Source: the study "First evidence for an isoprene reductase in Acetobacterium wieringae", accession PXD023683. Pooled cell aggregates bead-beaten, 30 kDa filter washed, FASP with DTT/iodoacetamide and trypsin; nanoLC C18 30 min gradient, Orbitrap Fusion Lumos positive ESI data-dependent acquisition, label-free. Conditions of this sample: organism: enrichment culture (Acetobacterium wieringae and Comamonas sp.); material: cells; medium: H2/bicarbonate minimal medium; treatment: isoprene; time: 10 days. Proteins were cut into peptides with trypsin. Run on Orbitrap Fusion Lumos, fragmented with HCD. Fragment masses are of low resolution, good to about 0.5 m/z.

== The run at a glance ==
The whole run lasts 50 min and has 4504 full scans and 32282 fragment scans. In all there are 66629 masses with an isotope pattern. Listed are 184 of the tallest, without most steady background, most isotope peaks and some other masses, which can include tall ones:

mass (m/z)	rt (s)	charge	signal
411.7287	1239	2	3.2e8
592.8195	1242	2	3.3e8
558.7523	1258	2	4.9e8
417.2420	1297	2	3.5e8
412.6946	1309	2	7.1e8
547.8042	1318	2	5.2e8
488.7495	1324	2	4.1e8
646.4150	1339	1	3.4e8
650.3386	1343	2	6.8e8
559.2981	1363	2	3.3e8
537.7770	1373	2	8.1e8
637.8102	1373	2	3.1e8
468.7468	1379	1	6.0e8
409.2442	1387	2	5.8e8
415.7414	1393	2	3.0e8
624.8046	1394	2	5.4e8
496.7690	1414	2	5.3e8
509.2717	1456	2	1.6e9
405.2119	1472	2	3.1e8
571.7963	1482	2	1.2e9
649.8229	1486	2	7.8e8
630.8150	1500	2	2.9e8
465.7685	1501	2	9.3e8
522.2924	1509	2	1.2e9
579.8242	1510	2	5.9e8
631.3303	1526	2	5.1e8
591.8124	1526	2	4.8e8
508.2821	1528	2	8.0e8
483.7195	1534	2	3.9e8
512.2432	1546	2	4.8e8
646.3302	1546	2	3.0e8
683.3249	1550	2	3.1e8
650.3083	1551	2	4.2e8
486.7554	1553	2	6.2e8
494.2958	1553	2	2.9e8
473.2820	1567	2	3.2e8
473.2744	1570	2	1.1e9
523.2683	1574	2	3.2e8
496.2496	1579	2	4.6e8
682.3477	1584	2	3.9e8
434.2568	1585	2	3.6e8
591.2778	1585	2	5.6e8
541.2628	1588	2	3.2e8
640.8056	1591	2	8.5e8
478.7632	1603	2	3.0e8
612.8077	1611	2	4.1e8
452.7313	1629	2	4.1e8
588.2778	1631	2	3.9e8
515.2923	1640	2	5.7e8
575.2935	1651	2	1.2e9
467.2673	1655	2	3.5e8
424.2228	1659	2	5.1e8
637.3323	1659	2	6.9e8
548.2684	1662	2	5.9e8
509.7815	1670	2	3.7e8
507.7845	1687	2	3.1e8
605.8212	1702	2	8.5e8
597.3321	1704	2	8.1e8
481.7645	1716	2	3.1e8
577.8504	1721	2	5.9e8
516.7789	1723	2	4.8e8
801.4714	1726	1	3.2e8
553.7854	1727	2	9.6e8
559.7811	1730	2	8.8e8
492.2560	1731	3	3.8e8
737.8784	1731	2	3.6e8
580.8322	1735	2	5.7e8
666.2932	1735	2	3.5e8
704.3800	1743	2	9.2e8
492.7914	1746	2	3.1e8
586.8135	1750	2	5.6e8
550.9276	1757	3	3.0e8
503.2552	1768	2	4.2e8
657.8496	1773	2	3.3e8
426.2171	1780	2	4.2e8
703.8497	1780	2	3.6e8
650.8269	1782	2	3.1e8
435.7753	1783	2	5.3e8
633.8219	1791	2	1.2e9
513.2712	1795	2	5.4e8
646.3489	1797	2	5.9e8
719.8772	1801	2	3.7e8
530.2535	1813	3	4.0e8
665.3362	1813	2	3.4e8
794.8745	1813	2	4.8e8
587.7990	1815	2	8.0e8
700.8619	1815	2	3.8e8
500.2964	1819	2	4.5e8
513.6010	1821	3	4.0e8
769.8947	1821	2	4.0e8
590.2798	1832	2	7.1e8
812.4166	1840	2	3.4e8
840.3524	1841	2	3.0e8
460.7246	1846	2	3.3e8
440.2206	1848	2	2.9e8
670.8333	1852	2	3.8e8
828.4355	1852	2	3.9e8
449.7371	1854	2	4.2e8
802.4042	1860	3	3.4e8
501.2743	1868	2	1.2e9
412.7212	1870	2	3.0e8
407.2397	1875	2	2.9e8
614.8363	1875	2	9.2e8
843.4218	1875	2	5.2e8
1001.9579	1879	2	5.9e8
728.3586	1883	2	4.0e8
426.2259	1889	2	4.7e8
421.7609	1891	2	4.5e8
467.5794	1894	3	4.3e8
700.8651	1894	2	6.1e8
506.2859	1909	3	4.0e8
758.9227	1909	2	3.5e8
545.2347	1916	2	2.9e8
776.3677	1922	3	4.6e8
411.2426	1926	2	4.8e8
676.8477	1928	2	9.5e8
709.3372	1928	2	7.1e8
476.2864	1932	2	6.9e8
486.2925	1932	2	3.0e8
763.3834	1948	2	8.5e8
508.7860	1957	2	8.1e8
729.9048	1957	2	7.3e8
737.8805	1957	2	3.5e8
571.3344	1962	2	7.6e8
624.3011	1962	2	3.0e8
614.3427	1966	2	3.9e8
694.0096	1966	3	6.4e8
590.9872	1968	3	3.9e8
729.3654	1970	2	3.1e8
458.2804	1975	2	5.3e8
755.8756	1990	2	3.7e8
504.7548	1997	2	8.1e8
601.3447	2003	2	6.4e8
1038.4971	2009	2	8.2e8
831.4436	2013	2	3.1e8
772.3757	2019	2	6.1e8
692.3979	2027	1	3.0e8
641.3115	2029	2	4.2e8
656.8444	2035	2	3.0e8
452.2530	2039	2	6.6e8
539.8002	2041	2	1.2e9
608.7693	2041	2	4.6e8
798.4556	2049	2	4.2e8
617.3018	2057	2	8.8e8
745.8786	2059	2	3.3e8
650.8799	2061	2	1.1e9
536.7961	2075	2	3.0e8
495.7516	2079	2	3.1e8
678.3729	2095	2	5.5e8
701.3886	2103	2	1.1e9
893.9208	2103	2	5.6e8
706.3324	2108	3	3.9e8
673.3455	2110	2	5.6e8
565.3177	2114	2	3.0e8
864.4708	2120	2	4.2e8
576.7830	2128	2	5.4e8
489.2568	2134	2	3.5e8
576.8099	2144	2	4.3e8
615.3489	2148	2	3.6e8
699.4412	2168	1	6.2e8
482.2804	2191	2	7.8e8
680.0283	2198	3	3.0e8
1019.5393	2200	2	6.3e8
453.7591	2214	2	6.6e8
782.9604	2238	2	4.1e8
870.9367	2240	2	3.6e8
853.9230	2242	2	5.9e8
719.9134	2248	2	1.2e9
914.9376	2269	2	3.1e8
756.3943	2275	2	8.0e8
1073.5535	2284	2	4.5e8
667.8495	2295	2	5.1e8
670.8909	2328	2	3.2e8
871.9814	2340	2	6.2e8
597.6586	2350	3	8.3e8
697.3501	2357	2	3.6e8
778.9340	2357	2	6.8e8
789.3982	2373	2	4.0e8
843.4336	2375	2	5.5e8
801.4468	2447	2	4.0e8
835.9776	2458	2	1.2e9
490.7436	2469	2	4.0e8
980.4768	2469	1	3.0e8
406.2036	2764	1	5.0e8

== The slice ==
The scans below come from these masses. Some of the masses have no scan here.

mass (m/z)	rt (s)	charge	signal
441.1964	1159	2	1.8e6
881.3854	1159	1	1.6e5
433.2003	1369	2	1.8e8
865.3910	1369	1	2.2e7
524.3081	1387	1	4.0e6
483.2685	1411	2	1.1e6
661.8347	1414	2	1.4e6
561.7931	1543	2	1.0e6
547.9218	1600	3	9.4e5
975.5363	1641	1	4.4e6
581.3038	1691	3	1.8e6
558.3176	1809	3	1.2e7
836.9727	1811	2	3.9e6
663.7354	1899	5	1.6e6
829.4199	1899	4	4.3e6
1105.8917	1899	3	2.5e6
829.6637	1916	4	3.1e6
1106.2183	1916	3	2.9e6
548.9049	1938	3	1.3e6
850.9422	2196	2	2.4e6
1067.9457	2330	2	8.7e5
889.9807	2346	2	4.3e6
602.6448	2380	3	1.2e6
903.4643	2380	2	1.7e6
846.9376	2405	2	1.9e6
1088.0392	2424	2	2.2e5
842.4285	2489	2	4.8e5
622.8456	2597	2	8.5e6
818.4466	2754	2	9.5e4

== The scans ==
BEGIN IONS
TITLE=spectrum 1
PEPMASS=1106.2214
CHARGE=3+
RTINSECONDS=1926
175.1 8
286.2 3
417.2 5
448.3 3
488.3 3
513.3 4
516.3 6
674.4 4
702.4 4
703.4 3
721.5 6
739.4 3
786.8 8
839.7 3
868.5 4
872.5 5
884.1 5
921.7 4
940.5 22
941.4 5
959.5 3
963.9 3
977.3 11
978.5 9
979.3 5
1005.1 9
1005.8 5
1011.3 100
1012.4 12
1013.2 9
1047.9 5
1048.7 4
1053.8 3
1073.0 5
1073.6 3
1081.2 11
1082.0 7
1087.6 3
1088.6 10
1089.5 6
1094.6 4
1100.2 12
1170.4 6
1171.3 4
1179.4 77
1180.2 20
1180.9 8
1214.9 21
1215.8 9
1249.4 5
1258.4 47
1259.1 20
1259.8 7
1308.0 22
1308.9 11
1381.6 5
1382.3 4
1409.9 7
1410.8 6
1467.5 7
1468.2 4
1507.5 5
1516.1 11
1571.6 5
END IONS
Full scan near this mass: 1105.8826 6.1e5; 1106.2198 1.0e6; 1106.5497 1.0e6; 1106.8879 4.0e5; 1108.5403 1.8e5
Peak labels: 175.1 (y1 +R); 739.4 (y7); 448.3 (y8++ +R); 884.1 (y17++); 977.3 (y19++ +SV); 1081.2 (y21++ +HA); 1179.4 (y23++ +PV); 1214.9 (y24++ +A); 1258.4 (y25++ +S); 1308.0 (y26++ +V); 1409.9 (y28++ +GF); 940.5 (y28+++); 1467.5 (y29++ +N[Deamidated]); 1516.1 (y30++ +P); 1011.3 (y30+++); 286.2 (b3 +VGE); 702.4 (b7); 959.5 (b10 +VSA); 417.2 (y4-NH3); 1005.1 (y30-H2O+++); 1100.2 (p-H2O+++)
Match: VGEPN[Deamidated]GFVSAPVHASVSGTVVAVEERPHASGDR as its M+1 isotope
Posterior probability: 85%

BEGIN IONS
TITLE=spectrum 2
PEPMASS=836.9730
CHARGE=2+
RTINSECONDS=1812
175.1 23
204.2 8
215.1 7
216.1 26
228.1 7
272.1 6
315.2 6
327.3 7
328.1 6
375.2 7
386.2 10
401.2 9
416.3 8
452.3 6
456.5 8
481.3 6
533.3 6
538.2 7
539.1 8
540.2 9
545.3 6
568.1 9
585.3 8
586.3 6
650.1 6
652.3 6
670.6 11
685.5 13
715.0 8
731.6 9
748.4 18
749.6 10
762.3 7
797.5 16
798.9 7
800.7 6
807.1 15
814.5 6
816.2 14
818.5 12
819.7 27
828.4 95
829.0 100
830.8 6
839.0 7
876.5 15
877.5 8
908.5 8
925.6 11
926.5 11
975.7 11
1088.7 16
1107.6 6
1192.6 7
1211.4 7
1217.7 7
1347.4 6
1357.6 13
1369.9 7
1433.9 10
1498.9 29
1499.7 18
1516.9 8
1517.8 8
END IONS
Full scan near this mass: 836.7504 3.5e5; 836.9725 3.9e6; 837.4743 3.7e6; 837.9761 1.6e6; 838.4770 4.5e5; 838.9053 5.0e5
Peak labels: 175.1 (y1 +R); 375.2 (y3 +AE); 538.2 (y4 +Y); 748.4 (y6 +PI); 876.5 (y7 +K); 975.7 (y8 +V); 1088.7 (y9 +L); 1217.7 (y10 +E); 1516.9 (y13 +LGE); 327.3 (b3 +RLG); 456.5 (b4 +E); 585.3 (b5 +E); 797.5 (b7 +LV); 925.6 (b8 +K); 1369.9 (b12); 685.5 (b12++); 1498.9 (b13 +E); 908.5 (b8-NH3); 828.4 (p-H2O++); 877.5 (y7 M+1); 1499.7 (b13 M+1); 1517.8 (y13 M+1)
Match: RLGEELVKPIYAER
Posterior probability: 99%

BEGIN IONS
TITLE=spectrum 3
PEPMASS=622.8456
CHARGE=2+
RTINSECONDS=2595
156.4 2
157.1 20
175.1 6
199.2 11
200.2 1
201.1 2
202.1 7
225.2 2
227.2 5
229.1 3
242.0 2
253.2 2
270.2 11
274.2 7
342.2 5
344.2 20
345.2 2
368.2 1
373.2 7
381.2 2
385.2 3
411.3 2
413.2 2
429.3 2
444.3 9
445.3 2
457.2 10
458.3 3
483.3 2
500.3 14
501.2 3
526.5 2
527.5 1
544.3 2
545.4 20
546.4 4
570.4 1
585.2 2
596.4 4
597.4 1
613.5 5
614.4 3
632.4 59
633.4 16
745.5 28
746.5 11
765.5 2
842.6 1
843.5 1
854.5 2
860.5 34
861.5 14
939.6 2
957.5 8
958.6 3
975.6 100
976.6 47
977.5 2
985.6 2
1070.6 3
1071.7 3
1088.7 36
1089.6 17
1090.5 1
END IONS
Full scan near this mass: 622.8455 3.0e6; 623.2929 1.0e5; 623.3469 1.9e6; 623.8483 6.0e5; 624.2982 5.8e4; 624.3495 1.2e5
Peak labels: 175.1 (y1 +R); 274.2 (y2 +V); 373.2 (y3 +V); 444.3 (y4 +A); 545.4 (y5 +T); 632.4 (y6 +S); 745.5 (y7 +L); 860.5 (y8 +D); 975.6 (y9 +D); 1088.7 (y10 +I); 157.1 (b1 +[Carbamyl]-L); 270.2 (b2 +I); 385.2 (b3 +D); 500.3 (b4 +D); 613.5 (b5 +L); 957.5 (y9-H2O); 253.2 (b2-NH3); 483.3 (b4-NH3); 854.5 (b8-H2O); 445.3 (y4 M+1); 501.2 (b4 M+1); 546.4 (y5 M+1); 633.4 (y6 M+1); 746.5 (y7 M+1); 861.5 (y8 M+1); 958.6 (y9-H2O M+1); 976.6 (y9 M+1); 1089.6 (y10 M+1)
Match: [Carbamyl]-LIDDLSTAVVR
Posterior probability: 70%

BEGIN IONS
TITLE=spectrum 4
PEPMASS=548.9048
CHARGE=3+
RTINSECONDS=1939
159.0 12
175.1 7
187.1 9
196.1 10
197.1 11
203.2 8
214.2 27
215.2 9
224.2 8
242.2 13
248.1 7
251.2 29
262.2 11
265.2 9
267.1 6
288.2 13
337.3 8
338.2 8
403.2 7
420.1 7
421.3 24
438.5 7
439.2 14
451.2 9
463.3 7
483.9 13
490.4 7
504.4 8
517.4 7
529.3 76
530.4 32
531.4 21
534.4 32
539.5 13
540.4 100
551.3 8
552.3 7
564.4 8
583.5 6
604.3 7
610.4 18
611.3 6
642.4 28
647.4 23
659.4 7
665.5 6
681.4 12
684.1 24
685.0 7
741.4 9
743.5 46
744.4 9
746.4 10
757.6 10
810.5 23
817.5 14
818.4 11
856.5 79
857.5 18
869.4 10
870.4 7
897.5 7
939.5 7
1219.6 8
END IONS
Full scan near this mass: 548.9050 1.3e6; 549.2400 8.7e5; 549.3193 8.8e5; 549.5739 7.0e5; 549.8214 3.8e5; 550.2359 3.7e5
Peak labels: 262.2 (y2 +DK); 490.4 (y4 +ID); 604.3 (y5 +N); 741.4 (y6 +H); 248.1 (y6+++); 517.4 (y8++ +YE); 1219.6 (y10 +GE); 610.4 (y10++); 684.1 (y11++ +F); 757.6 (y12++ +F); 251.2 (a2)
Match: MFFGEYEHNIDDK
Posterior probability: 90%

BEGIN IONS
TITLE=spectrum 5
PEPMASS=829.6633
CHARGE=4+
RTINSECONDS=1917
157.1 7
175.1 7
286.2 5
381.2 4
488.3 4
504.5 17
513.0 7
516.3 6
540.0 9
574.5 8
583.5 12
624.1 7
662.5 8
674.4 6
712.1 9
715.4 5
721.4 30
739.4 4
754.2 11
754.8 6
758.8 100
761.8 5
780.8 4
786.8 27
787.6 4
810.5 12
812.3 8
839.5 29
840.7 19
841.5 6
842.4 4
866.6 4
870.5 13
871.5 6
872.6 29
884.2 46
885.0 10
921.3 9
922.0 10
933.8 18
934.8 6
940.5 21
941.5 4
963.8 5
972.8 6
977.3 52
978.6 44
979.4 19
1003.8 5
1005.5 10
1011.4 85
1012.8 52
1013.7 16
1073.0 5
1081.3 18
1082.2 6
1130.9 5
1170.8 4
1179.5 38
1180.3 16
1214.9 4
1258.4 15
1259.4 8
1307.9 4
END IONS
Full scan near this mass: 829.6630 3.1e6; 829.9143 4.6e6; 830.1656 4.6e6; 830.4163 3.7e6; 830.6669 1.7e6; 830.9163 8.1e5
Peak labels: no ion series assigned
Match: not identified

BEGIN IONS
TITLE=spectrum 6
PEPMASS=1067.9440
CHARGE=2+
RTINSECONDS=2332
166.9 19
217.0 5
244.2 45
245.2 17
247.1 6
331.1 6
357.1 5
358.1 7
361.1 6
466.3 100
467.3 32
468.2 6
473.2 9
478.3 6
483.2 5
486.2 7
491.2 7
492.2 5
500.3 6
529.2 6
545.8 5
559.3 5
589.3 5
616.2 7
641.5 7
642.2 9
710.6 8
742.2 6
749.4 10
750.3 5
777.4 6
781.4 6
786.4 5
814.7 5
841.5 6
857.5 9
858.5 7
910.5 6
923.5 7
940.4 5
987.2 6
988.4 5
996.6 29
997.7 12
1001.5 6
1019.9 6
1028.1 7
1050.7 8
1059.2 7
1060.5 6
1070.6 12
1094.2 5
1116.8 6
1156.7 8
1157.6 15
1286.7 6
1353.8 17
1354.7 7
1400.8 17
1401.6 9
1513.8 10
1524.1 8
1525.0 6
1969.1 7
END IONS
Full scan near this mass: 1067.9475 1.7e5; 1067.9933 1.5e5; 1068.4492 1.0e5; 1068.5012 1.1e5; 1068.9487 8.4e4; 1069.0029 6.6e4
Peak labels: 478.3 (y4); 641.5 (y5 +Y); 857.5 (y7 +SE); 1156.7 (y10 +SPD); 1400.8 (y12 +DE); 1513.8 (y13 +L); 245.2 (b2 +DE); 491.2 (b4 +MD); 1001.5 (y17-H2O++); 358.1 (b3-H2O); 473.2 (b4-H2O); 1059.2 (p-H2O++); 1401.6 (y12 M+1)
Match: DEMDMLDESPDSEYFALK
Posterior probability: 90%

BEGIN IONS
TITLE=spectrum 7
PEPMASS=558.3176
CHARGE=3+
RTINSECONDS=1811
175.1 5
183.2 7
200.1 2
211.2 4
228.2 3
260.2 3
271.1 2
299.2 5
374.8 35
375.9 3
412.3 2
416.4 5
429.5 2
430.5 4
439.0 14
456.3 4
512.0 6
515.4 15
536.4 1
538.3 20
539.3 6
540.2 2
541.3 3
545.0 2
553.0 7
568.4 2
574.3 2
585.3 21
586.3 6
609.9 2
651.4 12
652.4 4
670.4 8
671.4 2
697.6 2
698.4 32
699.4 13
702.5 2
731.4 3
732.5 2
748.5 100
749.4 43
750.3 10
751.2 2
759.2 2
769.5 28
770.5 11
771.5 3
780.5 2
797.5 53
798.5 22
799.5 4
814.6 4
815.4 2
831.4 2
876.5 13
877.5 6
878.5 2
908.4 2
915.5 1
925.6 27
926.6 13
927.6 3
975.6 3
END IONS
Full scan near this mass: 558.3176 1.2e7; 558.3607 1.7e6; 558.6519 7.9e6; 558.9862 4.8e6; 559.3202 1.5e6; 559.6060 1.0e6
The same neutral mass as scan 2, in a different charge state and at about the same time. The peaks in common include that scan's b5, b7, b8, y1, y4, y6, y7 and y8.
Peak labels: 175.1 (y1 +R); 538.3 (y4 +YAE); 651.4 (y5 +I); 748.5 (y6 +P); 374.8 (y6++); 876.5 (y7 +K); 439.0 (y7++); 975.6 (y8 +V); 545.0 (y9++ +L); 456.3 (b4); 585.3 (b5 +E); 698.4 (b6 +L); 797.5 (b7 +V); 925.6 (b8 +K); 512.0 (b9++ +P); 731.4 (y6-NH3); 780.5 (b7-NH3); 299.2 (a3); 670.4 (a6); 769.5 (a7); 539.3 (y4 M+1); 586.3 (b5 M+1); 652.4 (y5 M+1); 699.4 (b6 M+1); 749.4 (y6 M+1); 798.5 (b7 M+1); 877.5 (y7 M+1); 926.6 (b8 M+1)
Match: RLGEELVKPIYAER
Posterior probability: 99%

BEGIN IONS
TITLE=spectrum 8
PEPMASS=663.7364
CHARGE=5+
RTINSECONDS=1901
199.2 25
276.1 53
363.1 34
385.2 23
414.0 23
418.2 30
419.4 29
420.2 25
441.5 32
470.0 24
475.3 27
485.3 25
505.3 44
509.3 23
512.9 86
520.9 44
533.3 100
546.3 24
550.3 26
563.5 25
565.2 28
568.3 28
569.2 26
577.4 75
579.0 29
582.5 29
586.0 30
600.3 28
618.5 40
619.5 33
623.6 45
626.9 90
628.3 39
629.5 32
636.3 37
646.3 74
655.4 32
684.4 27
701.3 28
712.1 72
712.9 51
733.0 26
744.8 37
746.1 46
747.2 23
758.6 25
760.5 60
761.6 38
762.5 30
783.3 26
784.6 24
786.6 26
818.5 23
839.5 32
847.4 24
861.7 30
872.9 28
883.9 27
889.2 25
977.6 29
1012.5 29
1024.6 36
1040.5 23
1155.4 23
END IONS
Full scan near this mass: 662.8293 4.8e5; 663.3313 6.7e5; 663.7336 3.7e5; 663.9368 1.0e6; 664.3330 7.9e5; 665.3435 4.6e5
Peak labels: 505.3 (y5); 1024.6 (y9); 512.9 (y9++); 577.4 (y10++ +E); 626.9 (y11++ +V); 712.1 (y13++ +VA); 883.9 (y17++); 1012.5 (y20++ +ASV); 786.6 (y23+++ +PVH); 839.5 (y25+++ +SA); 701.3 (b7); 646.3 (b13++); 818.5 (b17++); 847.4 (b18++ +G); 684.4 (b7-NH3); 783.3 (b8-NH3)
Match: VGEPNGFVSAPVHASVSGTVVAVEERPHASGDR
Posterior probability: 90%

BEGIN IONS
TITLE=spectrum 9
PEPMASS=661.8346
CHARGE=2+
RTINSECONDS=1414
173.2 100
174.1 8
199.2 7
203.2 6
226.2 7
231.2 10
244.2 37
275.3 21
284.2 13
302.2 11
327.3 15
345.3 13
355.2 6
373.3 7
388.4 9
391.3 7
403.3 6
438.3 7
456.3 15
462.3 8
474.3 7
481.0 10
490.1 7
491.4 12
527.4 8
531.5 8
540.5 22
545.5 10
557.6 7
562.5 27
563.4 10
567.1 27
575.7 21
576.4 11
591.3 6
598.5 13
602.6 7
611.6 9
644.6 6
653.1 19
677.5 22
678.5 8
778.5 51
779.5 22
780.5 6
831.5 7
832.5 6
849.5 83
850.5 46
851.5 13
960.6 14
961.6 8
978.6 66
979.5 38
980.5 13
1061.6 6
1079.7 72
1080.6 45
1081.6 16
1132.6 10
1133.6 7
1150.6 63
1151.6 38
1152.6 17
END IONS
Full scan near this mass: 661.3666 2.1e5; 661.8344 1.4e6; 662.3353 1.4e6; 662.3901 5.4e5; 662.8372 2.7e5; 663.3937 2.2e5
Peak labels: 275.3 (y2 +KK); 388.4 (y3 +I); 491.4 (y4 +C); 562.5 (y5 +A); 677.5 (y6 +D); 778.5 (y7 +T); 849.5 (y8 +A); 978.6 (y9 +E); 1079.7 (y10 +T); 540.5 (y10++); 1150.6 (y11 +A); 611.6 (y12++ +A); 173.2 (b2 +TA); 244.2 (b3 +A); 345.3 (b4 +T); 831.5 (y8-H2O); 960.6 (y9-H2O); 481.0 (y9-H2O++); 1061.6 (y10-H2O); 531.5 (y10-H2O++); 1132.6 (y11-H2O); 567.1 (y11-H2O++); 226.2 (b3-H2O); 327.3 (b4-H2O); 456.3 (b5-H2O); 527.4 (b6-H2O); 545.5 (b6 or y5-NH3); 653.1 (p-H2O++); 563.4 (y5 M+1); 678.5 (y6 M+1); 779.5 (y7 M+1); 850.5 (y8 M+1); 979.5 (y9 M+1); 1080.6 (y10 M+1); 1151.6 (y11 M+1)
Match: TAATEATDACIKK
Posterior probability: 99%

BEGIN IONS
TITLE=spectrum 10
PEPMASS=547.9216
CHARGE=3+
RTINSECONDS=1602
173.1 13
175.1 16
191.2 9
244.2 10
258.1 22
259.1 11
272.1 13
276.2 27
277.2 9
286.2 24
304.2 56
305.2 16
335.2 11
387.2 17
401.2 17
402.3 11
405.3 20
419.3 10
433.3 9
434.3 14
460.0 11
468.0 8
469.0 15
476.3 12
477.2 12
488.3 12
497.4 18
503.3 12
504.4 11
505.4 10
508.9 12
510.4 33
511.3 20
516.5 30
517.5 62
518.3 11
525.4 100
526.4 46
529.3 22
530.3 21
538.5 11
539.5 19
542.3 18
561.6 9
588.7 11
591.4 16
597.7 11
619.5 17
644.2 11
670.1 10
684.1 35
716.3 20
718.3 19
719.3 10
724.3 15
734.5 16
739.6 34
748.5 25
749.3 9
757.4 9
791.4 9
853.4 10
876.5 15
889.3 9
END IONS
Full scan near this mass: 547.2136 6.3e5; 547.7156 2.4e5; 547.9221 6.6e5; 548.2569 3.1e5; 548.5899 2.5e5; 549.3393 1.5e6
Peak labels: 175.1 (y1 +R); 304.2 (y2 +E); 684.1 (y11++); 757.4 (y12++ +F); 276.2 (b3 +AGF); 488.3 (b5 +DP); 644.2 (b6 +R); 876.5 (b8 +TM); 670.1 (b12++); 734.5 (b13++ +E); 286.2 (y2-H2O); 258.1 (b3-H2O)
Match: AGFDPRTMPSMFER
Posterior probability: 85%

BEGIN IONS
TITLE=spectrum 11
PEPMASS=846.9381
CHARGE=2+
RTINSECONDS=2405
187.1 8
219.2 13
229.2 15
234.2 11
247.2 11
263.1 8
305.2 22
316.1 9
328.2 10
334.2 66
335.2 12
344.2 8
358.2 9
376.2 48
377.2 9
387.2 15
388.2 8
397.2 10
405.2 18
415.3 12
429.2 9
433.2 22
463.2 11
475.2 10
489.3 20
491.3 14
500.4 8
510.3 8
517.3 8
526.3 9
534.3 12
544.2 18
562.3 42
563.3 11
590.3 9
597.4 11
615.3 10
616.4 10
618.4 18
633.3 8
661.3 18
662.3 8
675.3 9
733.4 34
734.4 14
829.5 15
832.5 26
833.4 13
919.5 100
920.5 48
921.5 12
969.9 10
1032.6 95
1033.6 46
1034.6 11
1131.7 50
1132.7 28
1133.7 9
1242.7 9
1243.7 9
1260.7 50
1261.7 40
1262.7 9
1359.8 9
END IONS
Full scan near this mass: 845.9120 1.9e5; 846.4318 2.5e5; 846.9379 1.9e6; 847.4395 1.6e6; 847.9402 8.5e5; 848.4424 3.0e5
Peak labels: 234.2 (y2 +SK); 305.2 (y3 +A); 376.2 (y4 +A); 489.3 (y5 +L); 618.4 (y6 +E); 733.4 (y7 +D); 832.5 (y8 +V); 919.5 (y9 +S); 1032.6 (y10 +L); 1131.7 (y11 +V); 1260.7 (y12 +E); 1359.8 (y13 +V); 187.1 (b2 +AD); 334.2 (b3 +F); 433.2 (b4 +V); 562.3 (b5 +E); 661.3 (b6 +V); 316.1 (b3-H2O); 415.3 (b4-H2O); 544.2 (b5-H2O); 405.2 (a4); 534.3 (a5); 633.3 (a6); 377.2 (y4 M+1); 563.3 (b5 M+1); 662.3 (b6 M+1); 734.4 (y7 M+1); 833.4 (y8 M+1); 920.5 (y9 M+1); 1033.6 (y10 M+1); 1132.7 (y11 M+1); 1261.7 (y12 M+1)
Match: ADFVEVLSVDELAASK
Posterior probability: 99%

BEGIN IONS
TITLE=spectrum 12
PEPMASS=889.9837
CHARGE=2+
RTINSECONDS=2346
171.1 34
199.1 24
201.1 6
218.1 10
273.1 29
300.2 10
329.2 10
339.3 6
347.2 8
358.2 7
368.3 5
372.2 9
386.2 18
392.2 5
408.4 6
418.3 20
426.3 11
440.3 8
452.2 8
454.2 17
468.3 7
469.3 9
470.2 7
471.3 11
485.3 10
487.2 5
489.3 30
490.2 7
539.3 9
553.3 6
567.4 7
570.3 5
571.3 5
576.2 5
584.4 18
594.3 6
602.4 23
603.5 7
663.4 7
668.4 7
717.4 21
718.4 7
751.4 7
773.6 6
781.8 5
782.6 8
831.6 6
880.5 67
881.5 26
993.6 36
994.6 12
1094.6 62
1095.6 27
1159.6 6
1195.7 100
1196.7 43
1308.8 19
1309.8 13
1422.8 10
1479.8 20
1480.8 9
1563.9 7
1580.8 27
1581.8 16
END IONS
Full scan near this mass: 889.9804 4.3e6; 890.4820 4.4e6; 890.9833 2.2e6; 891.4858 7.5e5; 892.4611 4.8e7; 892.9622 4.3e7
Peak labels: 218.1 (y2 +AK); 347.2 (y3 +E); 418.3 (y4 +A); 489.3 (y5 +A); 602.4 (y6 +I); 717.4 (y7 +D); 880.5 (y8 +Y); 993.6 (y9 +I); 1094.6 (y10 +T); 1195.7 (y11 +T); 1308.8 (y12 +L); 1422.8 (y13 +N); 1479.8 (y14 +G); 1580.8 (y15 +T); 199.1 (b2 +VV); 300.2 (b3 +T); 471.3 (b5 +GN); 584.4 (b6 +L); 201.1 (y2-NH3); 1563.9 (y15-NH3); 831.6 (y16-H2O++); 339.3 (b4-H2O); 454.2 (b5-NH3); 567.4 (b6-NH3); 668.4 (b7-NH3); 1159.6 (b11-H2O); 171.1 (a2); 329.2 (a4 or y3-H2O); 490.2 (y5 M+1); 603.5 (y6 M+1); 718.4 (y7 M+1); 881.5 (y8 M+1); 994.6 (y9 M+1); 1095.6 (y10 M+1); 1196.7 (y11 M+1); 1309.8 (y12 M+1); 1480.8 (y14 M+1); 1581.8 (y15 M+1)
Match: VVTGNLTTIYDIAAEAK
Posterior probability: 99%

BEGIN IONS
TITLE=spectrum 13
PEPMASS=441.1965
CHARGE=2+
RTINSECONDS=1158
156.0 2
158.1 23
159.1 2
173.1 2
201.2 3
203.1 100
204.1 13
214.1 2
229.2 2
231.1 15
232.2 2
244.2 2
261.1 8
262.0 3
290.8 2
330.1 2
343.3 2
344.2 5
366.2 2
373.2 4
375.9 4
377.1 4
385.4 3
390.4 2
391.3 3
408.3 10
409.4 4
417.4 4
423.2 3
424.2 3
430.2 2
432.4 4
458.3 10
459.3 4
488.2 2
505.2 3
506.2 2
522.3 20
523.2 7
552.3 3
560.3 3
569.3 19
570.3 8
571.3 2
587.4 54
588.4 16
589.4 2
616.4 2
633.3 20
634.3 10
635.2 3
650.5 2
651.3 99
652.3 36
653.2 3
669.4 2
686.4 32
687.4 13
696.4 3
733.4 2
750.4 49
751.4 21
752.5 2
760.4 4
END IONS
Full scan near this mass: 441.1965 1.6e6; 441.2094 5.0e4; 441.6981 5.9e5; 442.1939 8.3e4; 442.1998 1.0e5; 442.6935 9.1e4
Peak labels: 204.1 (y2 +GK); 261.1 (y3 +G); 408.3 (y4 +M[Oxidation]); 522.3 (y5 +N); 651.3 (y6 +E); 750.4 (y7 +V); 231.1 (b2 +MV); 244.2 (y3-NH3); 505.2 (y5-NH3); 633.3 (y6-H2O); 203.1 (a2); 409.4 (y4 M+1); 523.2 (y5 M+1); 652.3 (y6 M+1); 751.4 (y7 M+1)
Match: MVENM[Oxidation]GGK
Posterior probability: 99%

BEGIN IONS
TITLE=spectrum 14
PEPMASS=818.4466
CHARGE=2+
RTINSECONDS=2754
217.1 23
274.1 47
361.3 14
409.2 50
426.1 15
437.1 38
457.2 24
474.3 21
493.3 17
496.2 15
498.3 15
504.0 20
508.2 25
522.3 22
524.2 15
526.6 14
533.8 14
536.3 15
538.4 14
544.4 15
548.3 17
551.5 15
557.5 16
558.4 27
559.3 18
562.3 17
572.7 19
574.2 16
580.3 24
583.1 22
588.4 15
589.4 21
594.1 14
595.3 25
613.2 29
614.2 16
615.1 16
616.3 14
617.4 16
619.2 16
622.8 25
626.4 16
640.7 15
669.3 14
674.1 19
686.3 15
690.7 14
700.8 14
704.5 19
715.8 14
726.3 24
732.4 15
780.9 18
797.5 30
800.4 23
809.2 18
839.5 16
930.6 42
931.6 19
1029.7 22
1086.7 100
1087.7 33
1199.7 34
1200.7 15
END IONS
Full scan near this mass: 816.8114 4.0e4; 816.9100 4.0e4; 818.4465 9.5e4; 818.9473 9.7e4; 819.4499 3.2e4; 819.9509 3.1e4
Peak labels: 361.3 (y3 +ITK); 474.3 (y4 +I); 589.4 (y5 +D); 704.5 (y6 +D); 930.6 (y8 +LI); 1029.7 (y9 +V); 1086.7 (y10 +G); 1199.7 (y11 +I); 217.1 (b2 +SE); 274.1 (b3 +G); 437.1 (b4 +Y); 686.3 (y6-H2O); 522.3 (a5); 409.2 (y7++ or a4); 931.6 (y8 M+1); 1087.7 (y10 M+1); 1200.7 (y11 M+1)
Match: SEGYIGVLIDDIITK
Posterior probability: 99%

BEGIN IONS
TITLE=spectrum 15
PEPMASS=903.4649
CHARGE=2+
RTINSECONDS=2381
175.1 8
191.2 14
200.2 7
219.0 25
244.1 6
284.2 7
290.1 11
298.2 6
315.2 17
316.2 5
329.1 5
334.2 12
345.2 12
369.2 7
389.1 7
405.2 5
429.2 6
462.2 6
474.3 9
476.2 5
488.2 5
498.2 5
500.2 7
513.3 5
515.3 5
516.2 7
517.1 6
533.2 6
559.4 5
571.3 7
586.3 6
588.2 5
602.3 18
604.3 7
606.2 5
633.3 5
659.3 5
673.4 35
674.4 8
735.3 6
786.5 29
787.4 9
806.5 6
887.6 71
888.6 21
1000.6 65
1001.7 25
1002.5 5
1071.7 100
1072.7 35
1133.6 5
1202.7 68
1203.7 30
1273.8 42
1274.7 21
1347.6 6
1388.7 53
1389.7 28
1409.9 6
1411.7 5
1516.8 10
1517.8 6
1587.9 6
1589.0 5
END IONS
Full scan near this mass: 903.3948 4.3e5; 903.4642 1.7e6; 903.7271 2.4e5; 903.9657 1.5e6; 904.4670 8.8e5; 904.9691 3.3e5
Peak labels: 175.1 (y1 +R); 345.2 (y3 +AV); 474.3 (y4 +E); 602.3 (y5 +Q); 673.4 (y6 +A); 786.5 (y7 +L); 887.6 (y8 +T); 1000.6 (y9 +L); 1071.7 (y10 +A); 1202.7 (y11 +M); 1273.8 (y12 +A); 1388.7 (y13 +D); 1516.8 (y14 +Q); 1587.9 (y15 +A); 219.0 (b2 +AF); 290.1 (b3 +A); 533.2 (b5 +QD); 604.3 (b6 +A); 735.3 (b7 +M); 806.5 (b8 +A); 1133.6 (b11 +LTL); 515.3 (b5-H2O); 516.2 (b5-NH3); 586.3 (b6-H2O); 191.2 (a2); 674.4 (y6 M+1); 787.4 (y7 M+1); 888.6 (y8 M+1); 1001.7 (y9 M+1); 1072.7 (y10 M+1); 1203.7 (y11 M+1); 1274.7 (y12 M+1); 1389.7 (y13 M+1); 1517.8 (y14 M+1); 1589.0 (y15 M+1)
Match: AFAQDAMALTLAQEAVR
Posterior probability: 99%

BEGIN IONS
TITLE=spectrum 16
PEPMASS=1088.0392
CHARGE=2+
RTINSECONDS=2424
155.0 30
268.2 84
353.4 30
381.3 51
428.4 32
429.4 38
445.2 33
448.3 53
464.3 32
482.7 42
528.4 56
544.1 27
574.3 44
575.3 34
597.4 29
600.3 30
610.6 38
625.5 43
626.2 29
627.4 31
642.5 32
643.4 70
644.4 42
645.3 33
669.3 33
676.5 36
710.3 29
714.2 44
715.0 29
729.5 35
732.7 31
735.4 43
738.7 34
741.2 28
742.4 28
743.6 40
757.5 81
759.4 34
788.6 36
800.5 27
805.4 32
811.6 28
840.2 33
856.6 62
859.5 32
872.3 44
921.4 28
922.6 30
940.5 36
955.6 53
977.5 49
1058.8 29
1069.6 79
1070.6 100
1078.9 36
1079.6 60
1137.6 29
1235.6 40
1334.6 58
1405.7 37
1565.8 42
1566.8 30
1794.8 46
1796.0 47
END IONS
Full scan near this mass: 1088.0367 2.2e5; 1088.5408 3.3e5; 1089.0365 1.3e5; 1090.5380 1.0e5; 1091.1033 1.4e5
Peak labels: 448.3 (y4); 676.5 (y6 +LD); 805.4 (y7 +E); 977.5 (y9 +AT); 1235.6 (y11 +EE); 1334.6 (y12 +V); 1405.7 (y13 +A); 1565.8 (y14 +C[Carbamidomethyl]); 1794.8 (y16 +TQ); 155.0 (b2 +PG); 268.2 (b3 +I); 381.3 (b4 +L); 940.5 (b9); 1069.6 (b10 +E); 464.3 (b5-H2O); 922.6 (b9-H2O); 742.4 (a7); 1078.9 (p-H2O++); 1566.8 (y14 M+1); 1796.0 (y16 M+1)
Match: PGILTQC[Carbamidomethyl]AVEEATELDLGMK
Posterior probability: 99%

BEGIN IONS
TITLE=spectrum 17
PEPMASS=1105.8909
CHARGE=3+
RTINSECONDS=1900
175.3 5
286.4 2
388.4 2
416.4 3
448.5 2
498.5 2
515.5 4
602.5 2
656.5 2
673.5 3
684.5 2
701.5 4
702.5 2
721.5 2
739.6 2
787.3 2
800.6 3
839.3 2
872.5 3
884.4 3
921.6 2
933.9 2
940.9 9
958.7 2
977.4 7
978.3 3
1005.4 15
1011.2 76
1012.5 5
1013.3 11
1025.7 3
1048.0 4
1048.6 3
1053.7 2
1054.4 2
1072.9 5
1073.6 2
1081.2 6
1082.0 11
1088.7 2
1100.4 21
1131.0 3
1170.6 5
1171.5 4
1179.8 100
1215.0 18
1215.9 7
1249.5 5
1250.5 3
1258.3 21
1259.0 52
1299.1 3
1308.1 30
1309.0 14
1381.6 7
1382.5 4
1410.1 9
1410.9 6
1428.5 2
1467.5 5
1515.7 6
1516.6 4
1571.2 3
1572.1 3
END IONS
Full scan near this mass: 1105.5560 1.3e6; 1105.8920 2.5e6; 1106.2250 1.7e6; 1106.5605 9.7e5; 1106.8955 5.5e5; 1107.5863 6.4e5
Peak labels: 175.3 (y1 +R); 1012.5 (y20++); 1081.2 (y21++ +H); 1215.0 (y24++ +APV); 1258.3 (y25++ +S); 1308.1 (y26++ +V); 1410.1 (y28++ +GF); 701.5 (b7); 800.6 (b8 +V); 958.7 (b10 +SA); 1082.0 (b23++); 702.5 (b7 M+1)
Match: VGEPNGFVSAPVHASVSGTVVAVEERPHASGDR as its M+1 isotope
Posterior probability: 98%

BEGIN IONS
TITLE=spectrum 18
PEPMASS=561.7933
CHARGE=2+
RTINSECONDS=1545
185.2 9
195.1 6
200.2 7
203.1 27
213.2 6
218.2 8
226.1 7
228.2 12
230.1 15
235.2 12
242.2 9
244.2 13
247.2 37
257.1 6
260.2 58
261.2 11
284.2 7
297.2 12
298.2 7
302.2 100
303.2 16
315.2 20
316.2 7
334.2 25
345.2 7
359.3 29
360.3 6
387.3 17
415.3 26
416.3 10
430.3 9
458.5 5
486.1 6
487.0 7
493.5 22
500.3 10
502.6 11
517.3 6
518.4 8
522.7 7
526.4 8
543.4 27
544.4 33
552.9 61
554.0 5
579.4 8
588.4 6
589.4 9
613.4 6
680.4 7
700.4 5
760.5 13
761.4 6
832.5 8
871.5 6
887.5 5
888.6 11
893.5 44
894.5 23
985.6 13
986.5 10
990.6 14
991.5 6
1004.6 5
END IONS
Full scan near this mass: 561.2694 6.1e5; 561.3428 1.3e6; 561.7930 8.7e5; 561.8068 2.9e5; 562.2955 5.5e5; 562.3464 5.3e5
Peak labels: 244.2 (y2 +PK); 315.2 (y3 +A); 416.3 (y4 +T); 579.4 (y5 +Y); 893.5 (y9); 230.1 (b2 +TQ); 544.4 (b6); 226.1 (y2-H2O); 297.2 (y3-H2O); 1004.6 (y10-NH3); 213.2 (b2-NH3); 526.4 (b6-H2O); 552.9 (p-H2O++); 894.5 (y9 M+1)
Match: TQGGSLYTAPK
Posterior probability: 99%

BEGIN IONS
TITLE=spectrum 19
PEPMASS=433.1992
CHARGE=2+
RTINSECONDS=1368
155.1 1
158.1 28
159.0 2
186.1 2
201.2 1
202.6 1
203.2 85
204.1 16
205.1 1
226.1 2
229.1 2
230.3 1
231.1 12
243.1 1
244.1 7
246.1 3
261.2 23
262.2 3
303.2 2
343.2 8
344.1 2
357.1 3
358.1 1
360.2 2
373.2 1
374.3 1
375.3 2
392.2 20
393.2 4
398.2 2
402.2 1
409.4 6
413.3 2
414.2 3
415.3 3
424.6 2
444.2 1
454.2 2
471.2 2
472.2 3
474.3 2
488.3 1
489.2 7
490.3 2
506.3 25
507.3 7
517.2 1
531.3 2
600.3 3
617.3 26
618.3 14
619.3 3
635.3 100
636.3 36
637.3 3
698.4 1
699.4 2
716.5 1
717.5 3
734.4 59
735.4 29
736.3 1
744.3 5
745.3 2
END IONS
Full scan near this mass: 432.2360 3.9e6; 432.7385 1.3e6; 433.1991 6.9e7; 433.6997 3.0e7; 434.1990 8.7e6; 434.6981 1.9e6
Relative to scan 13, this peptide measures about 15.99 Da lighter. The peaks in common include scan 13's b2, y2 and y3. Shifted by that mass: scan 13's y4 to 392.2, y5 to 506.3, y6 to 635.3, y7 to 734.4.
Peak labels: 204.1 (y2 +GK); 261.2 (y3 +G); 392.2 (y4 +M); 506.3 (y5 +N); 635.3 (y6 +E); 734.4 (y7 +V); 231.1 (b2 +MV); 360.2 (b3 +E); 186.1 (y2-H2O); 244.1 (y3-NH3); 375.3 (y4-NH3); 489.2 (y5-NH3); 617.3 (y6-H2O); 203.2 (a2); 393.2 (y4 M+1); 490.3 (y5-NH3 M+1); 507.3 (y5 M+1); 636.3 (y6 M+1); 735.4 (y7 M+1)
Match: MVENMGGK
Posterior probability: 99%

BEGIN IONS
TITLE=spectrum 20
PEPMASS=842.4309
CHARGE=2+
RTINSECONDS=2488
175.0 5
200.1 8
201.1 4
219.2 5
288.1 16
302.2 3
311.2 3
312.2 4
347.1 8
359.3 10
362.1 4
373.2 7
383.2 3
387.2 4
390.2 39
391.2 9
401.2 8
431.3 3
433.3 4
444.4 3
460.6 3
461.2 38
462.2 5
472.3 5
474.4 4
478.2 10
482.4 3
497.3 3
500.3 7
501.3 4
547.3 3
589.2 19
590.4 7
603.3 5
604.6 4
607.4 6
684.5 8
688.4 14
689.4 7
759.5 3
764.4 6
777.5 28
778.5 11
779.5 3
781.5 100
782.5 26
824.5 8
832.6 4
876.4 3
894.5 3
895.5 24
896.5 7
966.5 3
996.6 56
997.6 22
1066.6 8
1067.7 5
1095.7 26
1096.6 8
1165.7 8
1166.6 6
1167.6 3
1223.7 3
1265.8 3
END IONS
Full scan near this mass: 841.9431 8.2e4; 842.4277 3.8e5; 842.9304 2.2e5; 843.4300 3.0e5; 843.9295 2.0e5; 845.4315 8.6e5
Peak labels: 175.0 (y1 +R); 288.1 (y2 +L); 359.3 (y3 +A); 474.4 (y4 +D); 684.5 (y6 +PI); 781.5 (y7 +P); 895.5 (y8 +N); 996.6 (y9 +T); 1095.7 (y10 +V); 1223.7 (y11 +Q); 390.2 (b3 +[Gln->pyro-Glu]-QMF); 461.2 (b4 +A); 589.2 (b5 +Q); 688.4 (b6 +V); 764.4 (y7-NH3); 373.2 (b3-NH3); 362.1 (a3); 433.3 (a4); 391.2 (b3 M+1); 462.2 (b4 M+1); 590.4 (b5 M+1); 689.4 (b6 M+1); 782.5 (y7 M+1); 896.5 (y8 M+1); 997.6 (y9 M+1); 1096.6 (y10 M+1)
Match: [Gln->pyro-Glu]-QMFAQVTNPPIDALR
Posterior probability: 99%

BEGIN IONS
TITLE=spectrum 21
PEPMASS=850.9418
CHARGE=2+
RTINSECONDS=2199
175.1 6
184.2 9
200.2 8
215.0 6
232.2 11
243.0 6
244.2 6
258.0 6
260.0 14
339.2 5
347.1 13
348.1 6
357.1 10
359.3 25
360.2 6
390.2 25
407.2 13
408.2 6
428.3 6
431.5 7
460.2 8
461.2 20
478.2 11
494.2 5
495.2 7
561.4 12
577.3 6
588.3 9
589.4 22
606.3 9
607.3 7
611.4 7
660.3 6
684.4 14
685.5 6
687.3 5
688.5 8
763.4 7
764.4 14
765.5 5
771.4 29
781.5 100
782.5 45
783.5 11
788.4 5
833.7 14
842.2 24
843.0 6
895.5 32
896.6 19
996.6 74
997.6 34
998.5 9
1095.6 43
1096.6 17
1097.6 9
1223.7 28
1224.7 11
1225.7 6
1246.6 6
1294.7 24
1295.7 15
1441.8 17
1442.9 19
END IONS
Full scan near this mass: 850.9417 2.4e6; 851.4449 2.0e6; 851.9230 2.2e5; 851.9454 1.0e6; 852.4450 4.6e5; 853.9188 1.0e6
Against scan 20, the neutral mass is about 17.02 Da heavier. Recurring here: that scan's y1, y3, y6, y7, y8, y9, y10 and y11. Moved by the same mass: that scan's b3 to 407.2, b4 to 478.2, b5 to 606.3.
Peak labels: 175.1 (y1 +R); 359.3 (y3 +AL); 684.4 (y6 +PID); 781.5 (y7 +P); 895.5 (y8 +N); 996.6 (y9 +T); 1095.6 (y10 +V); 1223.7 (y11 +Q); 1294.7 (y12 +A); 1441.8 (y13 +F); 260.0 (b2 +QM); 407.2 (b3 +F); 478.2 (b4 +A); 606.3 (b5 +Q); 763.4 (y7-H2O); 764.4 (y7-NH3); 243.0 (b2-NH3); 390.2 (b3-NH3); 460.2 (b4-H2O); 461.2 (b4-NH3); 588.3 (b5-H2O); 589.4 (b5-NH3); 687.3 (b6-H2O); 788.4 (b7-H2O); 232.2 (a2); 842.2 (p-H2O++); 360.2 (y3 M+1); 685.5 (y6 M+1); 765.5 (y7-NH3 M+1); 782.5 (y7 M+1); 896.6 (y8 M+1); 997.6 (y9 M+1); 1096.6 (y10 M+1); 1224.7 (y11 M+1); 1295.7 (y12 M+1)
Match: QMFAQVTNPPIDALR
Posterior probability: 99%

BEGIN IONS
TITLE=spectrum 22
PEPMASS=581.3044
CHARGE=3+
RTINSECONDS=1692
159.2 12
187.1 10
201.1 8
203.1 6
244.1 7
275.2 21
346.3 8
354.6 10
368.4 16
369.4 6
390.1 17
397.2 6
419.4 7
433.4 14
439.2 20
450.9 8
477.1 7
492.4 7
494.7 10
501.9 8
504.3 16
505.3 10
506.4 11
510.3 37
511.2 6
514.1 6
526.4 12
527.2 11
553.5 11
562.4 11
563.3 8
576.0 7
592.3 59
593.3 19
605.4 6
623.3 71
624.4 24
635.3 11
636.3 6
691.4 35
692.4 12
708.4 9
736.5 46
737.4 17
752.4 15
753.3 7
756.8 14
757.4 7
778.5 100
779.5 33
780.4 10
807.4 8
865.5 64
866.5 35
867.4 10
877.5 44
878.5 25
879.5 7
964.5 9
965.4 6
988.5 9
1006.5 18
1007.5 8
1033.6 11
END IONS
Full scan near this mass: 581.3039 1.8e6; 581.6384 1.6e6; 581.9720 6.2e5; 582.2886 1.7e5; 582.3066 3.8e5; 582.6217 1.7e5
Peak labels: 275.2 (y2 +KK); 505.3 (y4 +DD); 592.3 (y5 +S); 691.4 (y6 +V); 346.3 (y6++); 778.5 (y7 +S); 877.5 (y8 +V); 1006.5 (y9 +E); 756.8 (y14++); 439.2 (b4); 510.3 (b5 +A); 623.3 (b6 +L); 736.5 (b7 +I); 865.5 (b8 +E); 433.4 (b8++); 964.5 (b9 +V); 526.4 (b10++ +S); 576.0 (b11++ +V); 988.5 (y9-H2O); 605.4 (b6-H2O); 1033.6 (b10-H2O); 203.1 (a2); 708.4 (a7); 511.2 (b5 M+1); 593.3 (y5 M+1); 624.4 (b6 M+1); 692.4 (y6 M+1); 737.4 (b7 M+1); 779.5 (y7 M+1); 866.5 (b8 M+1); 878.5 (y8 M+1); 965.4 (b9 M+1); 1007.5 (y9 M+1)
Match: TEHAALIEVSVSDDKK
Posterior probability: 99%

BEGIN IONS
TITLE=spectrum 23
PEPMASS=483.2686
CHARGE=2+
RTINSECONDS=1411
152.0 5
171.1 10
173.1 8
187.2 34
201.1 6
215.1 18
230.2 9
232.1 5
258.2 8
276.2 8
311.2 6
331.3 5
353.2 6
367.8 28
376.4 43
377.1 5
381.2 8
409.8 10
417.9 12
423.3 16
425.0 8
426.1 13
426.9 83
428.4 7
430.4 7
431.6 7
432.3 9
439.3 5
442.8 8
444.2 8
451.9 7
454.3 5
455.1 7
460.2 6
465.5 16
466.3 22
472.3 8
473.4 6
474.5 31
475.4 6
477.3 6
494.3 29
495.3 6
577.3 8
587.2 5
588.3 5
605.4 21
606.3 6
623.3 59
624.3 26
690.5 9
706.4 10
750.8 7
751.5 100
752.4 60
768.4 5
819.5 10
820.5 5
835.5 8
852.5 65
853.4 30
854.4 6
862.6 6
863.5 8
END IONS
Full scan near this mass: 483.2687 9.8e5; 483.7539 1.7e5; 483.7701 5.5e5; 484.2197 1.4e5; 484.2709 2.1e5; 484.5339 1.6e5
Peak labels: 276.2 (y2 +EK); 423.3 (y3 +F); 494.3 (y4 +A); 623.3 (y5 +E); 751.5 (y6 +K); 376.4 (y6++); 852.5 (y7 +T); 426.9 (y7++); 215.1 (b2 +LT); 472.3 (b4 +KE); 690.5 (b6 +AF); 819.5 (b7 +E); 258.2 (y2-H2O); 477.3 (y4-NH3); 605.4 (y5-H2O); 835.5 (y7-NH3); 417.9 (y7-H2O++); 454.3 (b4-H2O); 187.2 (a2); 474.5 (p-H2O++); 495.3 (y4 M+1); 624.3 (y5 M+1); 752.4 (y6 M+1); 820.5 (b7 M+1); 853.4 (y7 M+1)
Match: LTKEAFEK
Posterior probability: 99%

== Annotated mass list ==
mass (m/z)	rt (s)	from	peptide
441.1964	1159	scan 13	MVENM[Oxidation]GGK
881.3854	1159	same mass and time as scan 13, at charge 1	MVENM[Oxidation]GGK
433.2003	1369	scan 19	MVENMGGK
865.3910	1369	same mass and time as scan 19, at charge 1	MVENMGGK
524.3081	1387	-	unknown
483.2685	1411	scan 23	LTKEAFEK
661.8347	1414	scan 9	TAATEATDACIKK
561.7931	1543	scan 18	TQGGSLYTAPK
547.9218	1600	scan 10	AGFDPRTMPSMFER
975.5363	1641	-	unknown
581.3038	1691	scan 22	TEHAALIEVSVSDDKK
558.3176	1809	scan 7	RLGEELVKPIYAER
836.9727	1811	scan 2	RLGEELVKPIYAER
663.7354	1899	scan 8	VGEPNGFVSAPVHASVSGTVVAVEERPHASGDR
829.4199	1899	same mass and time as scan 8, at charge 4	VGEPNGFVSAPVHASVSGTVVAVEERPHASGDR
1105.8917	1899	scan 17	VGEPNGFVSAPVHASVSGTVVAVEERPHASGDR as its M+1 isotope
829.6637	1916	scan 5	unknown
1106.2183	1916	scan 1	VGEPN[Deamidated]GFVSAPVHASVSGTVVAVEERPHASGDR as its M+1 isotope
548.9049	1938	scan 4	MFFGEYEHNIDDK
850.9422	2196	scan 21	QMFAQVTNPPIDALR
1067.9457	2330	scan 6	DEMDMLDESPDSEYFALK
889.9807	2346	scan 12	VVTGNLTTIYDIAAEAK
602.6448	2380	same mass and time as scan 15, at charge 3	AFAQDAMALTLAQEAVR
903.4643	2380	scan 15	AFAQDAMALTLAQEAVR
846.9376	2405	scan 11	ADFVEVLSVDELAASK
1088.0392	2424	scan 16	PGILTQC[Carbamidomethyl]AVEEATELDLGMK
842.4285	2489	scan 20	[Gln->pyro-Glu]-QMFAQVTNPPIDALR
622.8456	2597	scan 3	[Carbamyl]-LIDDLSTAVVR (uncertain)
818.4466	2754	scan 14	SEGYIGVLIDDIITK